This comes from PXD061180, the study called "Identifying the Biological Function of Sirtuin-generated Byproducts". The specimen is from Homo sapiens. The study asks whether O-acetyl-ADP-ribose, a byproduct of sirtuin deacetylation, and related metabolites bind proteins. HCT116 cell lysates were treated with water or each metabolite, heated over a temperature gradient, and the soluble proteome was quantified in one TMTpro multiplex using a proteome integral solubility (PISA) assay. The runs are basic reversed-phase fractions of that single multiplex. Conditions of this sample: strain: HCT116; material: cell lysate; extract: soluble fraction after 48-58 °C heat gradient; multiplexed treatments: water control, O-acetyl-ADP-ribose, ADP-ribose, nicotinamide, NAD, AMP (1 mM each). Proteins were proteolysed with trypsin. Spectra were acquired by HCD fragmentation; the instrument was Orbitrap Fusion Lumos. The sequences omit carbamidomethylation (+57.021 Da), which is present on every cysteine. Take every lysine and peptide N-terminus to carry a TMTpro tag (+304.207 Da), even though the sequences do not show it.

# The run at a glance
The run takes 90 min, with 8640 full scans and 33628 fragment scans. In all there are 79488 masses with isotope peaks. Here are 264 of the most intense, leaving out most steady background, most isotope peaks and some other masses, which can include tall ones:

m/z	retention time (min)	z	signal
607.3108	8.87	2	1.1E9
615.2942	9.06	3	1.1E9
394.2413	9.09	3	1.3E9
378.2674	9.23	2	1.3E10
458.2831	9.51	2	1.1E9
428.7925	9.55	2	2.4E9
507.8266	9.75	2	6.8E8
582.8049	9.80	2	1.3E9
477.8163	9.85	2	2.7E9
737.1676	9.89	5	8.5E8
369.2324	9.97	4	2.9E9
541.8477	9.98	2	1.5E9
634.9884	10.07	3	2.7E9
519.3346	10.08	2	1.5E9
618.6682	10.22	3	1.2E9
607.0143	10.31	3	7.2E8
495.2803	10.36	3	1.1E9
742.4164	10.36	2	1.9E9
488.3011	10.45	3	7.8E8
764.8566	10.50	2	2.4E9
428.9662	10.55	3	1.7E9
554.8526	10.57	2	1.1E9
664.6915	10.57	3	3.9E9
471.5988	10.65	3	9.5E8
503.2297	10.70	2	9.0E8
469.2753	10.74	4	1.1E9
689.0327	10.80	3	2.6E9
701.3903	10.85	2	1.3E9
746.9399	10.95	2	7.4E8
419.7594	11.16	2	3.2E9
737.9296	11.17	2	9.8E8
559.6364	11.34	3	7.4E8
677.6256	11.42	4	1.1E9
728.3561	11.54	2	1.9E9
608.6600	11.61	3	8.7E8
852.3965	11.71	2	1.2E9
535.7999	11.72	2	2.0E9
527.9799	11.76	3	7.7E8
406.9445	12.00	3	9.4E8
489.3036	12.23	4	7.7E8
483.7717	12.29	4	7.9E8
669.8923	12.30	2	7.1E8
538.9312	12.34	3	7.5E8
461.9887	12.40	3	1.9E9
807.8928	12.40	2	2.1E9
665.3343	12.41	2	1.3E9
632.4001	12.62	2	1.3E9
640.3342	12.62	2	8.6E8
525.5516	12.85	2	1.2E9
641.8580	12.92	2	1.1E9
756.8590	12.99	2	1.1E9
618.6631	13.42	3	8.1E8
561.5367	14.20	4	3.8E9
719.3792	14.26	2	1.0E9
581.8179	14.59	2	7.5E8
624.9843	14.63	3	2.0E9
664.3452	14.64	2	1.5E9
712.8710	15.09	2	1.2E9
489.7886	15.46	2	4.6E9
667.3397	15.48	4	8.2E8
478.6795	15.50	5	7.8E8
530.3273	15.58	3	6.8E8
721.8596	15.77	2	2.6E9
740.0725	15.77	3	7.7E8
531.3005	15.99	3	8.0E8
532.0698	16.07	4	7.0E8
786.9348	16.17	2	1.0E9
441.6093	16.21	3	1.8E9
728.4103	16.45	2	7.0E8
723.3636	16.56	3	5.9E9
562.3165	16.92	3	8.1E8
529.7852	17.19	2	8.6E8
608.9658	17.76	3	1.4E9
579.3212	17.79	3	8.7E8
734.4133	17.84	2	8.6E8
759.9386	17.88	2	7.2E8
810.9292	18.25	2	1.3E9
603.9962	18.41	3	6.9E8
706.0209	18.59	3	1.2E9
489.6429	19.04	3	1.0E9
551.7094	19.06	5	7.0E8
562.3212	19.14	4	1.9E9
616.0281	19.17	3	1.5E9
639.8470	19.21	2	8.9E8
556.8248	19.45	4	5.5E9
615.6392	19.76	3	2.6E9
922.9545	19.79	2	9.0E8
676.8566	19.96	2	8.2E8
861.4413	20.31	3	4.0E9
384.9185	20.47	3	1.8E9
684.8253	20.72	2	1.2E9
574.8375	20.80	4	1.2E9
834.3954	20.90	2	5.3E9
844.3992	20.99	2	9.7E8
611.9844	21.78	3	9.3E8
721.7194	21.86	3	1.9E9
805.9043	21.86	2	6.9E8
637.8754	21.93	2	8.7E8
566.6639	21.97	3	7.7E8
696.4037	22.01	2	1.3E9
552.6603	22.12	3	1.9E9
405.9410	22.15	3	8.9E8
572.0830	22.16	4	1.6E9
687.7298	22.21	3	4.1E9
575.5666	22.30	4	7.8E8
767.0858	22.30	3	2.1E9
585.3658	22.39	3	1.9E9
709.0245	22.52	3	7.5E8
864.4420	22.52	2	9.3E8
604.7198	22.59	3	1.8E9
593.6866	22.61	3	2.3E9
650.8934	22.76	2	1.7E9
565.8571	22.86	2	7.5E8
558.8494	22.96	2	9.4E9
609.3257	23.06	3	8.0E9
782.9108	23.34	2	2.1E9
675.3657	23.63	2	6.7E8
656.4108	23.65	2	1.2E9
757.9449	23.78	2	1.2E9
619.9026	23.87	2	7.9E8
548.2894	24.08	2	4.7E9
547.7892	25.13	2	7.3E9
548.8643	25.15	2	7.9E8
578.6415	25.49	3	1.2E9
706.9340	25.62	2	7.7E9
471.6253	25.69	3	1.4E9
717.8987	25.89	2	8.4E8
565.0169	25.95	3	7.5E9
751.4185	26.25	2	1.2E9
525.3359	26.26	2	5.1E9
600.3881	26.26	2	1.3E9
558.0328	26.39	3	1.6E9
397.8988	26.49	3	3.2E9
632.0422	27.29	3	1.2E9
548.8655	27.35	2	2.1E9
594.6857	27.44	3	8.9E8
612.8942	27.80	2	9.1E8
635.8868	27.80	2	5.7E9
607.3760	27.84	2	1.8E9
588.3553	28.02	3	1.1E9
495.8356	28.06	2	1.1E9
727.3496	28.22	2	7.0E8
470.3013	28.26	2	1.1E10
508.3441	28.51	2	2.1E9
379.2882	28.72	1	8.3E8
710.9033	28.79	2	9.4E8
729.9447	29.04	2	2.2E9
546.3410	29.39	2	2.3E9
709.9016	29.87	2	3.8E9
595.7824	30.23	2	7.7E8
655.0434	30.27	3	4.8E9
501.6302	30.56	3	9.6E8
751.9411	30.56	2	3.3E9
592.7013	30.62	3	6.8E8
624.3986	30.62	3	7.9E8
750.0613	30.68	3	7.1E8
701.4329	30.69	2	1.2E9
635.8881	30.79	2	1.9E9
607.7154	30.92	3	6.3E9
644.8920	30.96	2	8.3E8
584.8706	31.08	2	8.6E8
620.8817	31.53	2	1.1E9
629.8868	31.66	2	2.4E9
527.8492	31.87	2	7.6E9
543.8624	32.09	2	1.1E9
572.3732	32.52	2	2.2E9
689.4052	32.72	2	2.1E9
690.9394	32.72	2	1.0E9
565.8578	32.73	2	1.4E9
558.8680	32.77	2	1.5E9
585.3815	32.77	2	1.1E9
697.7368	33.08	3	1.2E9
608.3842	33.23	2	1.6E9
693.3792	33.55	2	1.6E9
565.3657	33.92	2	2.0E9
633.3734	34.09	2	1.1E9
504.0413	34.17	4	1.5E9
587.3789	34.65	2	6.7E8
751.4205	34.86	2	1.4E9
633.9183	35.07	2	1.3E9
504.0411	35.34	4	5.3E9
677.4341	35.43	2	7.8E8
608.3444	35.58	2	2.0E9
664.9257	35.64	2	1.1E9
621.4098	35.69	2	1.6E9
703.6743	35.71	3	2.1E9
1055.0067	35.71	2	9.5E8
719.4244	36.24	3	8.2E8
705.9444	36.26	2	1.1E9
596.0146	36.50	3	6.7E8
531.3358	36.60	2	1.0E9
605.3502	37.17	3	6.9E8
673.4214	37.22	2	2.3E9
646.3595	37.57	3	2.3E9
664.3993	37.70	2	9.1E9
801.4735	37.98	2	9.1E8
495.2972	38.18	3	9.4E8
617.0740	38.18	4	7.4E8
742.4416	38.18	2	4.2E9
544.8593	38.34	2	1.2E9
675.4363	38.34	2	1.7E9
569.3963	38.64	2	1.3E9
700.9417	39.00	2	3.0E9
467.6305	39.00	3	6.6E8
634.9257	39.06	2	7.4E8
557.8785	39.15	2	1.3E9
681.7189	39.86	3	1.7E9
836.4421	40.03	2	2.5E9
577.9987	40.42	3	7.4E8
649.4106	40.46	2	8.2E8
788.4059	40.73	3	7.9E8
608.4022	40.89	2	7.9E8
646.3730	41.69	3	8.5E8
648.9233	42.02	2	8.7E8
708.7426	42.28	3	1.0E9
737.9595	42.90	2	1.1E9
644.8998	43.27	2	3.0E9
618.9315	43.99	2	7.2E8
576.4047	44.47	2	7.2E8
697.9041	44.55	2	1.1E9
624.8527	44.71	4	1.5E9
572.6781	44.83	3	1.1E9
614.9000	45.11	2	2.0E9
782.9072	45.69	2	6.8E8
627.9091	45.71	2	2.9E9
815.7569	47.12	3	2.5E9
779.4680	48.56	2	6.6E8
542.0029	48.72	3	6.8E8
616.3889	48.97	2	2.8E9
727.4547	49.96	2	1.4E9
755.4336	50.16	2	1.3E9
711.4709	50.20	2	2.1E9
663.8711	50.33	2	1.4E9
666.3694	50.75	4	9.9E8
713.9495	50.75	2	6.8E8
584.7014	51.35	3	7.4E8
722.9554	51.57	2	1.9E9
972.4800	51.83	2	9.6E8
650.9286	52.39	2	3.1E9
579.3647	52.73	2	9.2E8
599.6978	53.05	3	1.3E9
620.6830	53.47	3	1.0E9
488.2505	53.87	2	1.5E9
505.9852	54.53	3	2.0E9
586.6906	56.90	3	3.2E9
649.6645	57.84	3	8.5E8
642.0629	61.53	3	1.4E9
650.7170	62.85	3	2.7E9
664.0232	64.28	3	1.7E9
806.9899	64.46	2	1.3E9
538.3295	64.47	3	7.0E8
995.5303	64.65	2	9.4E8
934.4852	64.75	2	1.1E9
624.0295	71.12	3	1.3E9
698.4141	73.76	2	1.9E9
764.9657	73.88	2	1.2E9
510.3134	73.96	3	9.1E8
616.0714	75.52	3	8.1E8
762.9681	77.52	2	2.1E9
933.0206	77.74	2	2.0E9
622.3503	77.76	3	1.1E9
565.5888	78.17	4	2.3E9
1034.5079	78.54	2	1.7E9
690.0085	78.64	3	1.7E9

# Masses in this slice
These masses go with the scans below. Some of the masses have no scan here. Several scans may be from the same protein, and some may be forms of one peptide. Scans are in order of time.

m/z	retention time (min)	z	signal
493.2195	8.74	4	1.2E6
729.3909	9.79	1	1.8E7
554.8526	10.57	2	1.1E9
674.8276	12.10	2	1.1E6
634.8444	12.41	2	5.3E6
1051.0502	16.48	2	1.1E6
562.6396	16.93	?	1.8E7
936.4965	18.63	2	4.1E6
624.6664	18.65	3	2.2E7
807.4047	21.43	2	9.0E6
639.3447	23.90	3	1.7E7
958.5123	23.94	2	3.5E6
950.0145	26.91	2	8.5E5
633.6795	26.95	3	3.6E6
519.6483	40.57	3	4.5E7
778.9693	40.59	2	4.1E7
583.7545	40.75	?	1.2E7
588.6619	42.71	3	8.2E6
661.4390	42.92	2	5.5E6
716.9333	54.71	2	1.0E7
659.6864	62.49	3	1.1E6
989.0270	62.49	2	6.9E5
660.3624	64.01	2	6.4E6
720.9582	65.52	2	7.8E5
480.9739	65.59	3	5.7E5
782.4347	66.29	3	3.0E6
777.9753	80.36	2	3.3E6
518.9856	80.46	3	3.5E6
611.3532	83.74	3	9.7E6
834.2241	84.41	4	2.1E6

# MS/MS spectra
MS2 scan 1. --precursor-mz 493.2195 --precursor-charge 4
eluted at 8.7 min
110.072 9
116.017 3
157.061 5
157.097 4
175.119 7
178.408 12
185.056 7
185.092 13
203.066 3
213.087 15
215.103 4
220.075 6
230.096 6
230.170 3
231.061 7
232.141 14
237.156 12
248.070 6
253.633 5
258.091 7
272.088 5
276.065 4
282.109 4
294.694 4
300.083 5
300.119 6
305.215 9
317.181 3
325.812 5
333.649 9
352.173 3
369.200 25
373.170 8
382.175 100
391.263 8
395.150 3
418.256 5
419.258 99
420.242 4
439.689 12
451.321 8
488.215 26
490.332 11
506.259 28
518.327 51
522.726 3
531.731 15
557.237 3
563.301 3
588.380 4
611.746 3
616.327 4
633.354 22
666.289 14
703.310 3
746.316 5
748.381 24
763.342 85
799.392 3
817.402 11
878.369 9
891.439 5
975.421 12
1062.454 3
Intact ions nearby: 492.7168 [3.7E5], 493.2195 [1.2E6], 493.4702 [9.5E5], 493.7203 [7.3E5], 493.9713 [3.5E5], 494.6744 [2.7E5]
Putative peptide: NVDDCSPDPCHHGR
Confidence: 0.99
Close rivals: none found
Protein: Neurogenic locus notch homolog protein 3 (NOTCH3, Q9UM47)
Identified fragments: 382.175 y6^2+; 419.258 b1; 763.342 y6; 518.327 b2; 506.259 y4; 488.215 y8^2+; 369.200 y3; 748.381 b4; 633.354 b3; 531.731 y9^2+; 213.087 internal-PD; 232.141 y2; 666.289 y5; 185.092 internal-SP; 439.689 y7^2+; 975.421 y8; 490.332 a2; 878.369 y7; 333.649 y5^2+; 305.215 tag ion; 110.072 immonium H; 391.263 a1; 258.091 internal-PC; 231.061 internal-DD; 175.119 y1; 300.119 internal-SPD; 220.075 internal-CS-CO; 230.096 internal-PC-CO; 248.070 internal-CS; 325.812 y8^3+; 746.316 y6-NH3; 253.633 y4^2+; 157.097 internal-SP-CO; 282.109 internal-SPD-H2O; 616.327 b3-NH3; 276.065 internal-DC; 215.103 internal-VD; 611.746 y10^2+; 1062.454 y9; 522.726 y9-H2O^2+; 395.150 internal-PCH; 352.173 y3-NH3; 203.066 internal-DD-CO

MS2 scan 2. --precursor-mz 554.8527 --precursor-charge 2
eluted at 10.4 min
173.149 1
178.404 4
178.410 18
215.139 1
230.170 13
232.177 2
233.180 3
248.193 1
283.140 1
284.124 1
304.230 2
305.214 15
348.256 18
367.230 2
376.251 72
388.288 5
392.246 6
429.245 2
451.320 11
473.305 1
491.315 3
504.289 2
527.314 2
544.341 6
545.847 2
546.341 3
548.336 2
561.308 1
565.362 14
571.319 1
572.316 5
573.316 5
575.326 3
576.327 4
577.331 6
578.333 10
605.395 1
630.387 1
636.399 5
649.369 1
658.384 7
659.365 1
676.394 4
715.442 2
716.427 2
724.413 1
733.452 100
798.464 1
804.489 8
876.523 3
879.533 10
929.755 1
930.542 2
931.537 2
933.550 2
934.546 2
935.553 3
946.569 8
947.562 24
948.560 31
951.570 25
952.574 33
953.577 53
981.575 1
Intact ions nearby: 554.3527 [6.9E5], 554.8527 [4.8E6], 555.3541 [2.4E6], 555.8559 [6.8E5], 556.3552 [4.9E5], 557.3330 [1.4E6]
Putative peptide: no reliable match

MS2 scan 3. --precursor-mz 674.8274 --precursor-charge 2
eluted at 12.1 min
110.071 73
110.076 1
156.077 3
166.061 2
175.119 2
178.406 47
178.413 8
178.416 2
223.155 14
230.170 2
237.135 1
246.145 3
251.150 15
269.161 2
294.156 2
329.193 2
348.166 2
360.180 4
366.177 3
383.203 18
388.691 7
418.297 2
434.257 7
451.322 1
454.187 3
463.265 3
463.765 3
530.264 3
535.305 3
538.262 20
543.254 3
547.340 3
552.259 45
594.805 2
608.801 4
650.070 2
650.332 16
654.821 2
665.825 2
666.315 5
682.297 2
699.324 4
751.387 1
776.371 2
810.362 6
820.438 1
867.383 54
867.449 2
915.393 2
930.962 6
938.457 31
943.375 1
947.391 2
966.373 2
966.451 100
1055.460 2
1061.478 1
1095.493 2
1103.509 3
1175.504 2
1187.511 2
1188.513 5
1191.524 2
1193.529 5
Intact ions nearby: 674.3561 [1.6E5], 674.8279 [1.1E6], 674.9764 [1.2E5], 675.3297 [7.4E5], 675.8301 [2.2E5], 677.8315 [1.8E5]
Putative peptide: ETDCGVHIN
Confidence: 0.99
Close rivals: none found
Protein: Glutamine--fructose-6-phosphate aminotransferase [isomerizing] 1 (GFPT1, Q06210) (or a close relative)
Identified fragments: 966.451 b6; 110.071 immonium H; 867.383 b5; 552.259 b7^2+; 938.457 a6; 383.203 y3; 650.332 b3; 251.150 internal-HI; 223.155 internal-HI-CO; 434.257 b1; 810.362 b4; 666.315 p-NH3^2+; 608.801 b8^2+; 699.324 y6; 366.177 y3-NH3; 535.305 b2; 246.145 y2; 454.187 internal-CGVH; 1103.509 b7; 543.254 b7-H2O^2+; 665.825 p-H2O^2+; 915.393 y8; 682.297 y6-NH3; 294.156 internal-GVH; 237.135 internal-VH

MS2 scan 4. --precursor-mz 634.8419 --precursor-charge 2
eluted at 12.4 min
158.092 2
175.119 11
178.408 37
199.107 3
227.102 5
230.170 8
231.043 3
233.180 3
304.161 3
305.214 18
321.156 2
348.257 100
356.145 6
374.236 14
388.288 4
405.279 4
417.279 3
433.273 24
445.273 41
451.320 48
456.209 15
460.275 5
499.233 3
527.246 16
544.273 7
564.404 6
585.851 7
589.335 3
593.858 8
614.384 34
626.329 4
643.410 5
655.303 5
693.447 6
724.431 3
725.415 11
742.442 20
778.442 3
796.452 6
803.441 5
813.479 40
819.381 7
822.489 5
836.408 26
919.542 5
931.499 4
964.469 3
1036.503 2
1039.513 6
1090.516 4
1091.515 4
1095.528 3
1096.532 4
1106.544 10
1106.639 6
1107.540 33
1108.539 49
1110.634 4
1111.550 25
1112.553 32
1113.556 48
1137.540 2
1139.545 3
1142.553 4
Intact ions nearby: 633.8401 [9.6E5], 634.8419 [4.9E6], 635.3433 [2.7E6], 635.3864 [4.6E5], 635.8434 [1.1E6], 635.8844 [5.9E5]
Putative peptide: QPLCQYR
Confidence: 0.90
Close rivals: none found
Protein: Erythroid differentiation-related factor 1 (EDRF1, Q3B7T1)
Identified fragments: 836.408 y6; 433.273 b1; 305.214 tag ion; 175.119 y1; 819.381 y6-NH3; 643.410 b3; 803.441 b4; 405.279 a1; 626.329 p-NH3^2+; 931.499 b5; 321.156 y2-NH3; 158.092 y1-NH3

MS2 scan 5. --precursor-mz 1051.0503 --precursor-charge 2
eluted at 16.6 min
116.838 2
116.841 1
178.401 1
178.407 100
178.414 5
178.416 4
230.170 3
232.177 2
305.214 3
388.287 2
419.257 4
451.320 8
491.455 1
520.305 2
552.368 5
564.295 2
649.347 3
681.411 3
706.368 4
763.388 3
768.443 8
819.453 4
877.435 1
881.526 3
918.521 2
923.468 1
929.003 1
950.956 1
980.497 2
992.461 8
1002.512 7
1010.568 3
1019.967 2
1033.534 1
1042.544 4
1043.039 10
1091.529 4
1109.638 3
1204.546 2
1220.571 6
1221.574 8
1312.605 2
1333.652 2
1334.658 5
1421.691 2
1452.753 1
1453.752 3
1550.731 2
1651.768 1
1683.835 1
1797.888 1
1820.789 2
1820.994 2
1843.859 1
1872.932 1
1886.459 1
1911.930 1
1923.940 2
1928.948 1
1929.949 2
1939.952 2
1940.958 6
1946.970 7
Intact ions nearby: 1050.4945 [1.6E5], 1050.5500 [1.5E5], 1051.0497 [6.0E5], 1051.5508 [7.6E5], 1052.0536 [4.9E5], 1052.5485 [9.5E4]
Putative peptide: NTENNDVEISETK
Confidence: 0.99
Close rivals: none found
Protein: Telomere-associated protein RIF1 (RIF1, Q5UIP0)
Identified fragments: 1043.039 p-NH3^2+ 13C; 451.320 y1; 768.443 y4; 992.461 b6; 1221.574 b8 13C; 1220.571 b8; 552.368 y2; 1042.544 p-NH3^2+; 419.257 b1; 1091.529 b7; 305.214 tag ion; 1109.638 y7; 649.347 b3; 1010.568 y6; 881.526 y5; 763.388 b4; 681.411 y3; 520.305 b2; 1333.652 b9; 877.435 b5; 1452.753 y10

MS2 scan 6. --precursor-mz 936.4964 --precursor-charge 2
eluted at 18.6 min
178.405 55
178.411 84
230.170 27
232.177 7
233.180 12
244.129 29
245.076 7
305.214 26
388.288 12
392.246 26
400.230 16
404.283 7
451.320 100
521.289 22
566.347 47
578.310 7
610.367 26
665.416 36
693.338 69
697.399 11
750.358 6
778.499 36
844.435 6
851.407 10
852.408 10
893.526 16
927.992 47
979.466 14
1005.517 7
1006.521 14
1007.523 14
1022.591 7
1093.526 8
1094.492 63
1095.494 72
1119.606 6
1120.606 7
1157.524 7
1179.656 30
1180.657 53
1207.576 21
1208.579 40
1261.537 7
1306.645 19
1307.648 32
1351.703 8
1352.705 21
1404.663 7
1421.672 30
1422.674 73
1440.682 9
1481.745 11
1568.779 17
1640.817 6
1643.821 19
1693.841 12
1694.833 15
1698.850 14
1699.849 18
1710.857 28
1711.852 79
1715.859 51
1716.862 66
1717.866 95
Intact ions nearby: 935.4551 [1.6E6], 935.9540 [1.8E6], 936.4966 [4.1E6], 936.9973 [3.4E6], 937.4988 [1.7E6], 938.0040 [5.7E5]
Putative peptide: SEGDGTQDIVDK
Confidence: 0.99
Close rivals: none found
Protein: Telomere-associated protein RIF1 (RIF1, Q5UIP0)
Identified fragments: 451.320 y1; 1095.494 b8 13C; 693.338 b4; 1094.492 b8; 566.347 y2; 665.416 y3; 778.499 y4; 1421.672 b11; 1179.656 y8; 392.246 b1; 305.214 tag ion; 521.289 b2; 1207.576 b9; 1306.645 b10; 893.526 y5; 979.466 b7; 852.408 b6 13C; 851.407 b6; 1351.703 y10; 578.310 b3; 750.358 b5

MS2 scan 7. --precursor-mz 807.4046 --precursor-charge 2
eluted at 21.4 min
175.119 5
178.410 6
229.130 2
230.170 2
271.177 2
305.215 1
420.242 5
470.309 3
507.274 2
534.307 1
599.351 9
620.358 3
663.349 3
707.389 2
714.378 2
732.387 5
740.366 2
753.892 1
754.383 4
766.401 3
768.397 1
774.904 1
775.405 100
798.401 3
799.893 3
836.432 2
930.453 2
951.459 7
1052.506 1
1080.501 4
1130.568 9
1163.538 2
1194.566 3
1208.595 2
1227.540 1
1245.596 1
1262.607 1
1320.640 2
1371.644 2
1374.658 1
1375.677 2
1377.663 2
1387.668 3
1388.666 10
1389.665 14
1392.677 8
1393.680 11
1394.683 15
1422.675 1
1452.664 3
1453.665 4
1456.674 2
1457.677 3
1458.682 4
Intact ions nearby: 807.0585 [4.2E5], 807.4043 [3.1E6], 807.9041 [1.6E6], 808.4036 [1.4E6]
Putative peptide: DSISEDEM(+15.99)VLR
Confidence: 0.90
Close rivals: none found
Protein: WD and tetratricopeptide repeats protein 1 (WDTC1, Q8N5D0)
Identified fragments: 775.405 p-CH4SO^2+; 1130.568 y10-CH4SO; 599.351 y5-CH4SO; 951.459 b6; 175.119 y1; 420.242 b1; 1080.501 b7; 620.358 b3; 663.349 y5; 1194.566 y10; 470.309 y4-CH4SO; 798.401 p-H2O^2+; 836.432 b5; 1163.538 b8-CH4SO; 930.453 y8-CH4SO; 714.378 y6-CH4SO; 507.274 b2; 707.389 b4; 271.177 y2-NH3; 1262.607 b9-CH4SO; 1052.506 a7; 305.215 tag ion; 1227.540 b8; 534.307 y4

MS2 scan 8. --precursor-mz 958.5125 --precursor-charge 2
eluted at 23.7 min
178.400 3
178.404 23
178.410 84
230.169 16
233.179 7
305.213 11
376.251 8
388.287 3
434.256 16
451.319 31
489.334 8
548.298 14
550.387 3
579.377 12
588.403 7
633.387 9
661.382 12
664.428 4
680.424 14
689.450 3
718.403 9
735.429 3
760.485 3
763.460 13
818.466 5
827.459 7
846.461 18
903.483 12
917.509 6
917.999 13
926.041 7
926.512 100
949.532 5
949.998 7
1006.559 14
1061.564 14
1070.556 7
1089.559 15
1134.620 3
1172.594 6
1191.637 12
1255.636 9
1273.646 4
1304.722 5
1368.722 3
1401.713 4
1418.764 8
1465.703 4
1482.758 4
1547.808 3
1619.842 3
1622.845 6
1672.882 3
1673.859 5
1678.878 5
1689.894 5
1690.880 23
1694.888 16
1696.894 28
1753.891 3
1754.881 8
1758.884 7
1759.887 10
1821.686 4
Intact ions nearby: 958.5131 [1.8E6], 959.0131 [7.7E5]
Putative peptide: ENLGQGWM(+15.99)TQK
Confidence: 0.99
Close rivals: none found
Protein: Epoxide hydrolase 1 (EPHX1, P07099)
Identified fragments: 926.512 p-CH4SO^2+; 451.319 y1; 846.461 b5; 434.256 b1; 1089.559 b7; 1006.559 y6-CH4SO; 1061.564 a7; 680.424 y3; 548.298 b2; 763.460 y4-CH4SO; 661.382 b3; 1191.637 y8-CH4SO; 579.377 y2; 903.483 b6; 305.213 tag ion; 718.403 b4; 1255.636 y8; 633.387 a3; 1418.764 y10-CH4SO; 1070.556 y6; 949.998 p-NH3^2+; 827.459 y4; 1172.594 b8-CH4SO; 1304.722 y9-CH4SO; 818.466 a5; 1482.758 y10; 1273.646 b9-CH4SO; 1465.703 b10; 1134.620 y7-CH4SO; 1368.722 y9

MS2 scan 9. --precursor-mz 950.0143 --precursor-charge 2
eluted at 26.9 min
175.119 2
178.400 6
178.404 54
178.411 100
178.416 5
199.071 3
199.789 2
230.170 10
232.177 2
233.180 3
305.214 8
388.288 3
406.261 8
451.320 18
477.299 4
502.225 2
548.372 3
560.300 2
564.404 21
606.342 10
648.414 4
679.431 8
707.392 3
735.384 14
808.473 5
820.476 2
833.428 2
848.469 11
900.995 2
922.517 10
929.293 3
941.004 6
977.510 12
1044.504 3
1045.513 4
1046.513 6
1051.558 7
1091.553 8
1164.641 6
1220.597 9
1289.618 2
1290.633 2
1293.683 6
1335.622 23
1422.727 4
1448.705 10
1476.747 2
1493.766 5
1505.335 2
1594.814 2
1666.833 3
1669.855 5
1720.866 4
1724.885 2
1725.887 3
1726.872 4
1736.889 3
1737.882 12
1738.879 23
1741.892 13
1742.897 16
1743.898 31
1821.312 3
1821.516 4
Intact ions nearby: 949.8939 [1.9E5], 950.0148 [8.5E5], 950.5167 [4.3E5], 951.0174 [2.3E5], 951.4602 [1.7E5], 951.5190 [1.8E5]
Putative peptide: TAEELENEDLK
Confidence: 0.99
Close rivals: none found
Protein: SEC14-like protein 1 (SEC14L1, Q92503)
Identified fragments: 1335.622 b9; 564.404 y2; 451.320 y1; 735.384 b4; 977.510 b6; 848.469 b5; 922.517 y5; 606.342 b3; 1448.705 b10; 1220.597 b8; 679.431 y3; 305.214 tag ion; 1091.553 b7; 406.261 b1; 1051.558 y6; 941.004 p-H2O^2+; 1164.641 y7; 1293.683 y8; 808.473 y4; 1493.766 y10; 1422.727 y9; 477.299 b2; 707.392 a4; 1476.747 y10-NH3; 820.476 a5

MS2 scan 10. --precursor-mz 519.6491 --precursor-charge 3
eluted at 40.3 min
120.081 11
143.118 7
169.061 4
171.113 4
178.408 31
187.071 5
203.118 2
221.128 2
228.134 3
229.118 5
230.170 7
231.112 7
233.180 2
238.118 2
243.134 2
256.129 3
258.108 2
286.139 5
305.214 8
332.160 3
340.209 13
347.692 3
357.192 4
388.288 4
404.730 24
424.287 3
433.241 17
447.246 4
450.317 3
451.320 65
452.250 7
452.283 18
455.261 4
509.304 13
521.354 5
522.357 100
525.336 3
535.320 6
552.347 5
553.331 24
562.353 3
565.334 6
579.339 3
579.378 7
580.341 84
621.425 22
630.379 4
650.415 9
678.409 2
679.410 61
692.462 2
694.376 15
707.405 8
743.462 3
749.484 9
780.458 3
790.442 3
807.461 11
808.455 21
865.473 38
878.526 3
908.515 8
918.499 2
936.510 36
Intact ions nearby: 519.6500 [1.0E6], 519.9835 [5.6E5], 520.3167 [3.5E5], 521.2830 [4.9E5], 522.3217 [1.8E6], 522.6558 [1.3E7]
Putative peptide: FGAVEGAVAK
Confidence: 0.99
Close rivals: none found
Protein: Prostaglandin E synthase 2 (PTGES2, Q9H7Z7)
Identified fragments: 522.357 y2; 580.341 b3; 451.320 y1; 679.410 b4; 865.473 b6; 936.510 b7; 553.331 y9^2+; 621.425 y3; 808.455 b5; 452.283 b1; 509.304 b2; 120.081 immonium F; 749.484 y5; 908.515 a7; 305.214 tag ion; 143.118 internal-AV-CO; 552.347 a3; 229.118 internal-VE; 187.071 internal-EG; 286.139 internal-VEG; 171.113 internal-AV; 169.061 internal-EG-H2O; 424.287 a1; 228.134 internal-GAV; 780.458 a5; 878.526 y6; 790.442 b5-H2O; 258.108 internal-EGA; 692.462 y4; 918.499 b7-H2O

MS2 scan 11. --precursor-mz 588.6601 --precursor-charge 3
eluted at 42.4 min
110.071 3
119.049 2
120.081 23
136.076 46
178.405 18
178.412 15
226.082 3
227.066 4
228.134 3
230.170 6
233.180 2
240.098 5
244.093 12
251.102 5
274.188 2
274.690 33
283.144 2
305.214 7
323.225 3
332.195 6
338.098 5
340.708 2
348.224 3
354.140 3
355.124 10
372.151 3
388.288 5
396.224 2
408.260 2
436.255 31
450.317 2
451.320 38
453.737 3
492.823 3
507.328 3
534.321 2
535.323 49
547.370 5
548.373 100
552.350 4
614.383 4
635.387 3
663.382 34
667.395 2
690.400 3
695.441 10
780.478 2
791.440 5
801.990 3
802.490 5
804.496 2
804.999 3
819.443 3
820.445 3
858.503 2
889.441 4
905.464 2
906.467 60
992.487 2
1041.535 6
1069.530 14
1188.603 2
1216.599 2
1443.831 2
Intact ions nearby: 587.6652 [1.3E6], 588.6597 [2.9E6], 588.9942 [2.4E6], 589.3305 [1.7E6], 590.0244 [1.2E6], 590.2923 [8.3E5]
Putative peptide: MVQQDYFPK
Confidence: 0.99
Close rivals: none found
Protein: Ran GTPase-activating protein 1 (RANGAP1, P46060)
Identified fragments: 548.373 y2; 906.467 b5; 535.323 b2; 136.076 immonium Y; 451.320 y1; 663.382 b3; 274.690 y2^2+; 436.255 b1; 120.081 immonium F; 1069.530 b6; 244.093 internal-QD; 695.441 y3; 305.214 tag ion; 1041.535 a6; 791.440 b4; 889.441 b5-NH3; 372.151 internal-QQD; 635.387 a3; 228.134 internal-VQ; 507.328 a2; 348.224 y3^2+; 408.260 a1; 858.503 y4; 1188.603 a7; 1216.599 b7

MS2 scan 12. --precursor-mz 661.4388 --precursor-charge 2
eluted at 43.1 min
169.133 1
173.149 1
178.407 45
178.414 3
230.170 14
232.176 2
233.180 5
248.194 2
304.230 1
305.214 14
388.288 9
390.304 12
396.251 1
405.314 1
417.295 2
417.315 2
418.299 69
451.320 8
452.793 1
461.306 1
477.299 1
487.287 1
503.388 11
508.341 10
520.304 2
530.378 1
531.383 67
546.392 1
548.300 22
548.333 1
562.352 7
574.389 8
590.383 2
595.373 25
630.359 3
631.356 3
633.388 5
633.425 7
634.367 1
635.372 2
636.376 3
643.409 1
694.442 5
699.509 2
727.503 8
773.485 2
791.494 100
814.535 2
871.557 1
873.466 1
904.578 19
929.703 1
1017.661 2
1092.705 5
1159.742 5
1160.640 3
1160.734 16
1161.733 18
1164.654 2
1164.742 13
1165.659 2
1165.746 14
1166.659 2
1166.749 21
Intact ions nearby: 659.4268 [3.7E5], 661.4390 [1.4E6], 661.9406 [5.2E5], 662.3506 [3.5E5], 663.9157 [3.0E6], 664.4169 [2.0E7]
Putative peptide: LIPVSGK
Confidence: 0.99
Close rivals: none found
Protein: Leucine zipper putative tumor suppressor 2 (LZTS2, Q9BRK4)
Identified fragments: 791.494 y5; 418.299 b1; 531.383 b2; 595.373 y3; 904.578 y6; 305.214 tag ion; 390.304 a1; 503.388 a2; 508.341 y2; 727.503 b4; 451.320 y1; 694.442 y4; 814.535 b5; 773.485 y5-H2O; 699.509 a4; 871.557 b6; 396.251 y5^2+; 452.793 y6^2+

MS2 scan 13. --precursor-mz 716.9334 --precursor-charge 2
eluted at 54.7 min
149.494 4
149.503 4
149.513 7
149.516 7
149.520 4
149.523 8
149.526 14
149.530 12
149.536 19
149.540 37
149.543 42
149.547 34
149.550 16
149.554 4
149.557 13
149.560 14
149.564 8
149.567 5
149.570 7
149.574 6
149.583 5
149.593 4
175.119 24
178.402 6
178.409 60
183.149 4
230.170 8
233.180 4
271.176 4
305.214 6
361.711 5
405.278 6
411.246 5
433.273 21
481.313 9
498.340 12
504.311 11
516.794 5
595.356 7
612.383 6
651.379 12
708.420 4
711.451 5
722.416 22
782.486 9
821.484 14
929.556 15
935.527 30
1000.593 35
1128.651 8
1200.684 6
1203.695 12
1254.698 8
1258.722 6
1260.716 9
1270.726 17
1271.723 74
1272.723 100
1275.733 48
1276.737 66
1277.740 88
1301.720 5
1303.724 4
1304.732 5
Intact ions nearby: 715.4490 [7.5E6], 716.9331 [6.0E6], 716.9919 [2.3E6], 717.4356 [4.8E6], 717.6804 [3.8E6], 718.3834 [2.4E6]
Putative peptide: QAFAVNPLLR
Confidence: 0.99
Close rivals: none found
Protein: Ran GTPase-activating protein 1 (RANGAP1, P46060)
Identified fragments: 1000.593 y9; 935.527 b6; 175.119 y1; 722.416 b4; 433.273 b1; 929.556 y8; 821.484 b5; 651.379 b3; 498.340 y4; 504.311 b2; 782.486 y7; 481.313 y4-NH3; 595.356 y5-NH3; 305.214 tag ion; 405.278 a1; 612.383 y5; 711.451 y6; 708.420 p-NH3^2+; 271.176 y2-NH3

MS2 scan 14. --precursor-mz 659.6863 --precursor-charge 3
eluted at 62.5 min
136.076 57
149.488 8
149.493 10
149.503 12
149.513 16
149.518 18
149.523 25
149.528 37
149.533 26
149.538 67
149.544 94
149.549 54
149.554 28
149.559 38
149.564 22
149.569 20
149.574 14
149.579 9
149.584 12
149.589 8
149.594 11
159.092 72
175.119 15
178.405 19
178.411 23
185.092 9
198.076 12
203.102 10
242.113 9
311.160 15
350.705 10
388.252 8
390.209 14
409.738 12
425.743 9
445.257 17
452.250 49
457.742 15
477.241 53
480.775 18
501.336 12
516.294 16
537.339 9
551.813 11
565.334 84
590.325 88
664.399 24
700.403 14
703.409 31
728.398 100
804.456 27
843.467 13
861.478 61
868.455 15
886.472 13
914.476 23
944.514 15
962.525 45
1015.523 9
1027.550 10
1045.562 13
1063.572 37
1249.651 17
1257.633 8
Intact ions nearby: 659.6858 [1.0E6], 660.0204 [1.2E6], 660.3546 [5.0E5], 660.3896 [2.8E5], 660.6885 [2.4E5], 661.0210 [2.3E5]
Putative peptide: M(+15.99)LYWTTGTIISSQR
Confidence: 0.99
Close rivals: none found
Protein: Epoxide hydrolase 1 (EPHX1, P07099)
Identified fragments: 728.398 b3; 590.325 y5; 565.334 b2; 159.092 immonium W; 861.478 y8; 136.076 immonium Y; 477.241 y4; 452.250 b1; 962.525 y9; 1063.572 y10; 703.409 y6; 804.456 y7; 664.399 b3-CH4SO; 914.476 b4; 1249.651 y11; 944.514 y9-H2O; 175.119 y1; 390.209 y3; 700.403 a3; 843.467 y8-H2O; 1045.562 y10-H2O; 501.336 b2-CH4SO; 203.102 internal-TT; 185.092 internal-TT-H2O; 537.339 a2; 1015.523 b5

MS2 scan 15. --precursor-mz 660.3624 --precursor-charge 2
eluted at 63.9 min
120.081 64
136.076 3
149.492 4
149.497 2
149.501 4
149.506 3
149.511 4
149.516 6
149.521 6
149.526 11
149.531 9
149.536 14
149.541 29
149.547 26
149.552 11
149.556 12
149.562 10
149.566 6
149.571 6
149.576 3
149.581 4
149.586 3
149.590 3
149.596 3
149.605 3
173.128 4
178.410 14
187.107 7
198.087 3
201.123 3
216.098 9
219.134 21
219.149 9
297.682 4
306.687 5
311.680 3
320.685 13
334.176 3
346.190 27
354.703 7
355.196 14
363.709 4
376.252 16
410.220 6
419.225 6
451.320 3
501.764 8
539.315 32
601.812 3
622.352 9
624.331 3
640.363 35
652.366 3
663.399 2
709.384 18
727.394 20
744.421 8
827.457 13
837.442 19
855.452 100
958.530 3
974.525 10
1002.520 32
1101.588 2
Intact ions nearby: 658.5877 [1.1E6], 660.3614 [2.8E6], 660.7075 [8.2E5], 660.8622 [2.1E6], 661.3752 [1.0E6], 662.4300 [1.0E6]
Putative peptide: AYTSQFVSL
Confidence: 0.99
Close rivals: none found
Protein: Glutamine--fructose-6-phosphate aminotransferase [isomerizing] 1 (GFPT1, Q06210)
Identified fragments: 855.452 b5; 120.081 immonium F; 640.363 b3; 539.315 b2; 1002.520 b6; 219.134 y2; 727.394 b4; 837.442 b5-H2O; 709.384 b4-H2O; 376.252 b1; 827.457 a5; 974.525 a6; 216.098 internal-SQ; 622.352 b3-H2O; 187.107 internal-VS; 198.087 internal-SQ-H2O; 136.076 immonium Y; 334.176 internal-FVS; 201.123 y2-H2O; 1101.588 b7

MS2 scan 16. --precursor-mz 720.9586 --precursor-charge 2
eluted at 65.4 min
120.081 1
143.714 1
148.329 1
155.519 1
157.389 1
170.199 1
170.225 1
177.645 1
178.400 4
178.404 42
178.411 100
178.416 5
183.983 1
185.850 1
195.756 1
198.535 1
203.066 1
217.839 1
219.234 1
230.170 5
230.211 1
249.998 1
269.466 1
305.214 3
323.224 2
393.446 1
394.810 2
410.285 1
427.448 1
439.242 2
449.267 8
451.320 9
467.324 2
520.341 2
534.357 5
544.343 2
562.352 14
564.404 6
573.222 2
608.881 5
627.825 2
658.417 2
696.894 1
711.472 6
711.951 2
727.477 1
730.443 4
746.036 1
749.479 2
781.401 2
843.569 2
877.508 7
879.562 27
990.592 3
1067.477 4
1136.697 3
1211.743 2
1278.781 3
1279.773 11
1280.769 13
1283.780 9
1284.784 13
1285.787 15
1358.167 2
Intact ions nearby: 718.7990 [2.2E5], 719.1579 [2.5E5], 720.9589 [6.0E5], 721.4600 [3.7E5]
Putative peptide: VASAPFLK
Confidence: 0.85
Close rivals: none of these (0.15)
Protein: ATP-binding cassette sub-family A member 9 (ABCA9, Q8IUA7)
Identified fragments: 879.562 y5; 562.352 b3; 451.320 y1; 877.508 b6; 564.404 y2; 711.472 y3; 534.357 a3; 730.443 b5; 990.592 b7; 305.214 tag ion; 544.343 b3-H2O; 711.951 p-H2O^2+; 120.081 immonium F

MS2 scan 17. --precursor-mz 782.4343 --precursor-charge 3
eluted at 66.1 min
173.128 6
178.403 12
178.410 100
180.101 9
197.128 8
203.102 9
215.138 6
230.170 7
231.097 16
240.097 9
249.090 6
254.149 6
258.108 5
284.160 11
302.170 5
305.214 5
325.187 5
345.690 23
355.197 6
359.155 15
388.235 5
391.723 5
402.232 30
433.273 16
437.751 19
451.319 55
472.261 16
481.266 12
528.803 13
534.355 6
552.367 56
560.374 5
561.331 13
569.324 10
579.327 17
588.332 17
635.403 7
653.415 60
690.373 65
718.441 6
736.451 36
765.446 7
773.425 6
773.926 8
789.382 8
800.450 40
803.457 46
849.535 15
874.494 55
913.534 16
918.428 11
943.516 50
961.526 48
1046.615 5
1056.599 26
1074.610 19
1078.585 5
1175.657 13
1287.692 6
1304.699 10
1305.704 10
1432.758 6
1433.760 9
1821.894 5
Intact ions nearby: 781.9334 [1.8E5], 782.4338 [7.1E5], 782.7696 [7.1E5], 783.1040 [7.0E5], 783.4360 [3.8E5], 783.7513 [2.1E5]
Putative peptide: QQEIASITEQLM(+15.99)TTK
Confidence: 0.99
Close rivals: none found
Protein: Telomere-associated protein RIF1 (RIF1, Q5UIP0)
Identified fragments: 690.373 b3; 653.415 y3; 552.367 y2; 874.494 b5; 451.319 y1; 943.516 b6-H2O; 961.526 b6; 803.457 b4; 800.450 y4; 736.451 y4-CH4SO; 1056.599 b7-H2O; 1074.610 b7; 433.273 b1; 231.097 internal-TE; 913.534 y5; 359.155 internal-TEQ; 849.535 y5-CH4SO; 561.331 b2; 1175.657 b8; 284.160 internal-SIT-H2O; 1305.704 b9 13C; 1304.699 b9; 240.097 internal-QE-H2O; 203.102 internal-TT; 1433.760 b10 13C; 197.128 internal-IT-H2O; 635.403 y3-H2O; 1432.758 b10; 534.355 y2-H2O; 215.138 internal-IT; 249.090 internal-M(+15.99)T; 391.723 y4-H2O^2+; 258.108 internal-QE; 305.214 tag ion; 1046.615 a7; 302.170 internal-SIT

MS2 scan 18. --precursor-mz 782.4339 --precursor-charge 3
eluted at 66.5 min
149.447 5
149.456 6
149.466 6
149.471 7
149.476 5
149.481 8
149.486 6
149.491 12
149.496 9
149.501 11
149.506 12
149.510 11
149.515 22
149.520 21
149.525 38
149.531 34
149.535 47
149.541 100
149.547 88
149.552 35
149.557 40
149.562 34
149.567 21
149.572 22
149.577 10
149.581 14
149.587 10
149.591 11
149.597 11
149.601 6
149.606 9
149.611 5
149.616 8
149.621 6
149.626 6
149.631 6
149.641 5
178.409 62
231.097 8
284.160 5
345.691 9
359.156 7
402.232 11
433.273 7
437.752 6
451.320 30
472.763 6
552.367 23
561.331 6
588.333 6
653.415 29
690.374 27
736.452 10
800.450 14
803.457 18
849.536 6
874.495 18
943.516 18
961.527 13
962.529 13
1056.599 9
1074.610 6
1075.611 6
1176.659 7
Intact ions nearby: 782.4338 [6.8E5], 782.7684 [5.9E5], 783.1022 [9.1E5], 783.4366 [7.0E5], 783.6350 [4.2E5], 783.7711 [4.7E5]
The same precursor as scan 17 and at about the same time. Shared peaks include scan 17's b4, b5, b6, b7, y1, y2, y3 and y4.
Putative peptide: QQEIASITEQLM(+15.99)TTK
Confidence: 0.99
Close rivals: none found
Protein: Telomere-associated protein RIF1 (RIF1, Q5UIP0)
Identified fragments: 451.320 y1; 653.415 y3; 690.374 b3; 552.367 y2; 874.495 b5; 943.516 b6-H2O; 803.457 b4; 800.450 y4; 962.529 b6 13C; 961.527 b6; 736.452 y4-CH4SO; 1056.599 b7-H2O; 433.273 b1; 1075.611 b7 13C; 561.331 b2; 1074.610 b7; 849.536 y5-CH4SO

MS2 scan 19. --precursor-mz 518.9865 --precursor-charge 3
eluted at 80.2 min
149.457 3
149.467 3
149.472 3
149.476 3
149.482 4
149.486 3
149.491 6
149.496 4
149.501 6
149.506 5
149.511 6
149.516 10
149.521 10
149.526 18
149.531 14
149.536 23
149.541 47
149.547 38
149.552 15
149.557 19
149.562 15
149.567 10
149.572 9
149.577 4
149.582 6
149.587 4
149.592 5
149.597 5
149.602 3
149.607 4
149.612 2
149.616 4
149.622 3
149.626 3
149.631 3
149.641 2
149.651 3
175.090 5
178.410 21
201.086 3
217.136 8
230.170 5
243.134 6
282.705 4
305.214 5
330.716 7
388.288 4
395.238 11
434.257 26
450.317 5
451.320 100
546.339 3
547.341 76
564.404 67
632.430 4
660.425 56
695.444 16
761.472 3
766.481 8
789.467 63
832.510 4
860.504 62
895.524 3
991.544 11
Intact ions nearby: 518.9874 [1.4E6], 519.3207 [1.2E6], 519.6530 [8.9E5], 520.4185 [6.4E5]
Putative peptide: EIIEAMLK
Confidence: 0.99
Close rivals: none found
Protein: Lysosome membrane protein 2 (SCARB2, Q14108)
Identified fragments: 451.320 y1; 547.341 b2; 564.404 y2; 789.467 b4; 860.504 b5; 660.425 b3; 434.257 b1; 695.444 y3; 991.544 b6; 766.481 y4; 243.134 internal-IE; 305.214 tag ion; 832.510 a5; 282.705 y2^2+; 632.430 a3; 761.472 a4; 895.524 y5; 201.086 internal-EA

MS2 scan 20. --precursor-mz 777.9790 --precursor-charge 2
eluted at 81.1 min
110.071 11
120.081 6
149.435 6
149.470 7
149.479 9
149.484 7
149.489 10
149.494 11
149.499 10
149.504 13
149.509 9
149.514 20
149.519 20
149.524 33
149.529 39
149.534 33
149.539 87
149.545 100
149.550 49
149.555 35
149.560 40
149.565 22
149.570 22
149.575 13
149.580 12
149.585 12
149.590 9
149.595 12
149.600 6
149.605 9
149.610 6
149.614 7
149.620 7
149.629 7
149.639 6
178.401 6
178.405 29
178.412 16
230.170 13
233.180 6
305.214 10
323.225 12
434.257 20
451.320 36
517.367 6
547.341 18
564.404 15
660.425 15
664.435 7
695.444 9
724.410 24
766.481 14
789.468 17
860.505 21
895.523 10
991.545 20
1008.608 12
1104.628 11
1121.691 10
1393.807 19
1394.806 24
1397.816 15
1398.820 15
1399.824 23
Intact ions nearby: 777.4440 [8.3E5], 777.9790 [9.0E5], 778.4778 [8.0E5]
Same neutral mass as scan 19, at another charge. Recurring here: scan 19's b4, b5, b6, y1, y2, y3, y4 and y5.
Putative peptide: EIIEAMLK
Confidence: 0.90
Close rivals: none found
Protein: Lysosome membrane protein 2 (SCARB2, Q14108)
Identified fragments: 451.320 y1; 860.505 b5; 434.257 b1; 991.545 b6; 547.341 b2; 789.468 b4; 564.404 y2; 660.425 b3; 766.481 y4; 1008.608 y6; 1104.628 b7; 305.214 tag ion; 895.523 y5; 1121.691 y7; 695.444 y3

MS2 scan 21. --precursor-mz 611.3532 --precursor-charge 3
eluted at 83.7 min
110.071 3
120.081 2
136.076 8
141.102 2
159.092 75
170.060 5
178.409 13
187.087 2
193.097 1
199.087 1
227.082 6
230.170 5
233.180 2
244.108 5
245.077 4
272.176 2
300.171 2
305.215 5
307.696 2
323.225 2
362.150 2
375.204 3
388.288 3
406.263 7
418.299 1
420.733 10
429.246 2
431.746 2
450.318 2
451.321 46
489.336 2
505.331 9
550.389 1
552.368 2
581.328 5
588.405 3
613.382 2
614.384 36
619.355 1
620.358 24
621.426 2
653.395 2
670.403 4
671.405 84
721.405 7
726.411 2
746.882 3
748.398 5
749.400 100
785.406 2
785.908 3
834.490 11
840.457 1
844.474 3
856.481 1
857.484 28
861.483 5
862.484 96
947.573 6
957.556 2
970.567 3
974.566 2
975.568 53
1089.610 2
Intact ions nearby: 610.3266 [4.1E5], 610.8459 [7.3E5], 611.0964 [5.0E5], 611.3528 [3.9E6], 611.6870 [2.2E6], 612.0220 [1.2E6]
Putative peptide: TVDELLWGYK
Confidence: 0.99
Close rivals: none found
Protein: Lysosome membrane protein 2 (SCARB2, Q14108)
Identified fragments: 749.400 b4; 862.484 b5; 671.405 y3; 159.092 immonium W; 975.568 b6; 451.321 y1; 614.384 y2; 857.484 y4; 620.358 b3; 834.490 a5; 420.733 y4-NH3^2+; 505.331 b2; 136.076 immonium Y; 721.405 a4; 406.263 b1; 947.573 a6; 244.108 internal-WG; 305.215 tag ion; 245.077 internal-DE; 970.567 y5; 844.474 b5-H2O; 272.176 internal-LW-CO; 300.171 internal-LW; 957.556 b6-H2O; 653.395 y3-H2O; 429.246 y4^2+; 307.696 y2^2+; 840.457 y4-NH3

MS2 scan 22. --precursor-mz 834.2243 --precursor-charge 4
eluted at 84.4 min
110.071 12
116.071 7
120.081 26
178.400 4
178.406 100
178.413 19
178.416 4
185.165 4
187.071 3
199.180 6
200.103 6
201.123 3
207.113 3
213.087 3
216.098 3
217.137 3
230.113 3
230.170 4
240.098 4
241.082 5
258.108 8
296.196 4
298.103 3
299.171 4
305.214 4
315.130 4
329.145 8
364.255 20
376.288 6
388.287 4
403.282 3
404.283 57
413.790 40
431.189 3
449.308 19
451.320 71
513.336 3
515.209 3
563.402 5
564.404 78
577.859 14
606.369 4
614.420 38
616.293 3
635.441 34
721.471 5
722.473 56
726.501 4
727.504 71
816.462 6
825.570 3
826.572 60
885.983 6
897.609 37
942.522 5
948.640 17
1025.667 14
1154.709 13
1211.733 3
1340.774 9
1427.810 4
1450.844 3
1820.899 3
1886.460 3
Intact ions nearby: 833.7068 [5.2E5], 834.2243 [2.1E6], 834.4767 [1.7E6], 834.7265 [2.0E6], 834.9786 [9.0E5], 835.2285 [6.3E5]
Putative peptide: VPILVAQEGESSQQLNDSSVIISALK
Confidence: 0.99
Close rivals: none found
Protein: Prostaglandin E synthase 2 (PTGES2, Q9H7Z7)
Identified fragments: 564.404 y2; 451.320 y1; 727.504 b4; 826.572 b5; 404.283 b1; 722.473 y4; 614.420 b3; 897.609 b6; 635.441 y3; 948.640 y6; 1025.667 b7; 1154.709 b8; 1340.774 b10; 258.108 internal-QE; 329.145 internal-AQE; 200.103 internal-AQ; 376.288 a1; 305.214 tag ion; 315.130 internal-QEG; 240.098 internal-QE-H2O; 1427.810 b11; 299.171 internal-VAQ; 1450.844 y11; 201.123 internal-IS; 1211.733 b9; 230.113 internal-QE-CO; 216.098 internal-SQ; 187.071 internal-EG; 431.189 internal-SSQQ

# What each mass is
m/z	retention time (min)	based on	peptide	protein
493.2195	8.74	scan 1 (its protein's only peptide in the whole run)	NVDDCSPDPCHHGR	NOTCH3 (rests on one peptide)
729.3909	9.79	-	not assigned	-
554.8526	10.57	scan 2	not assigned	-
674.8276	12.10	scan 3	ETDCGVHIN	GFPT1 (or a close relative)
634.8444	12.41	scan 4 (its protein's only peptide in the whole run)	QPLCQYR	EDRF1 (rests on one peptide)
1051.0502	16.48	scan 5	NTENNDVEISETK	RIF1
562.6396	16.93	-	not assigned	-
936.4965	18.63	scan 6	SEGDGTQDIVDK	RIF1
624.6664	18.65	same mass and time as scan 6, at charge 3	SEGDGTQDIVDK	RIF1
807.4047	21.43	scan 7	DSISEDEM(+15.99)VLR	WDTC1
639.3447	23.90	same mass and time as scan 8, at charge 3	ENLGQGWM(+15.99)TQK	EPHX1
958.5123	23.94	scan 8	ENLGQGWM(+15.99)TQK	EPHX1
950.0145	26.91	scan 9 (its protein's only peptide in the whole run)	TAEELENEDLK	SEC14L1 (rests on one peptide)
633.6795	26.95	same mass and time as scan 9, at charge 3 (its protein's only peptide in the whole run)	TAEELENEDLK	SEC14L1 (rests on one peptide)
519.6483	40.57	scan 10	FGAVEGAVAK	PTGES2
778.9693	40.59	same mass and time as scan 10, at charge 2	FGAVEGAVAK	PTGES2
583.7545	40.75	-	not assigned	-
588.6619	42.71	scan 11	MVQQDYFPK	RANGAP1
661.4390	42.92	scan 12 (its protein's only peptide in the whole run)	LIPVSGK	LZTS2 (rests on one peptide)
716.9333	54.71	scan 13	QAFAVNPLLR	RANGAP1
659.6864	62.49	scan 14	M(+15.99)LYWTTGTIISSQR	EPHX1
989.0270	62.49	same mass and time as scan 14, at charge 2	M(+15.99)LYWTTGTIISSQR	EPHX1
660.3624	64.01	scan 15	AYTSQFVSL	GFPT1
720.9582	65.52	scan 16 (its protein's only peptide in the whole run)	VASAPFLK	ABCA9 (rests on one peptide)
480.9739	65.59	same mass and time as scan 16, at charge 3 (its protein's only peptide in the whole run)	VASAPFLK	ABCA9 (rests on one peptide)
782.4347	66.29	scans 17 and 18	QQEIASITEQLM(+15.99)TTK	RIF1
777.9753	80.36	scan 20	EIIEAMLK	SCARB2
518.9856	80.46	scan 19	EIIEAMLK	SCARB2
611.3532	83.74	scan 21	TVDELLWGYK	SCARB2
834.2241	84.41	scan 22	VPILVAQEGESSQQLNDSSVIISALK	PTGES2

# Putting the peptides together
- Scans 3 and 15: 2 peptides of Glutamine--fructose-6-phosphate aminotransferase [isomerizing] 1 (GFPT1, Q06210). These scans cover residues 475-483 and 495-503 of its 699 residues. 1 of the peptides could also come from a close relative.
- Scans 5, 6, 17 and 18: 3 peptides of Telomere-associated protein RIF1 (RIF1, Q5UIP0). These scans cover residues 218-232, 1513-1524 and 1751-1763 of its 2472 residues.
- Scans 8 and 14: 2 peptides of Epoxide hydrolase 1 (EPHX1, P07099). These scans cover residues 359-372 and 376-386 of its 455 residues.
- Scans 10 and 22: 2 peptides of Prostaglandin E synthase 2 (PTGES2, Q9H7Z7). These scans cover residues 148-173 and 270-279 of its 377 residues.
- Scans 11 and 13: 2 peptides of Ran GTPase-activating protein 1 (RANGAP1, P46060). These scans cover residues 230-239 and 545-553 of its 587 residues.
- Scans 19, 20 and 21: 2 peptides of Lysosome membrane protein 2 (SCARB2, Q14108). These scans cover residues 154-161 and 172-181 of its 478 residues.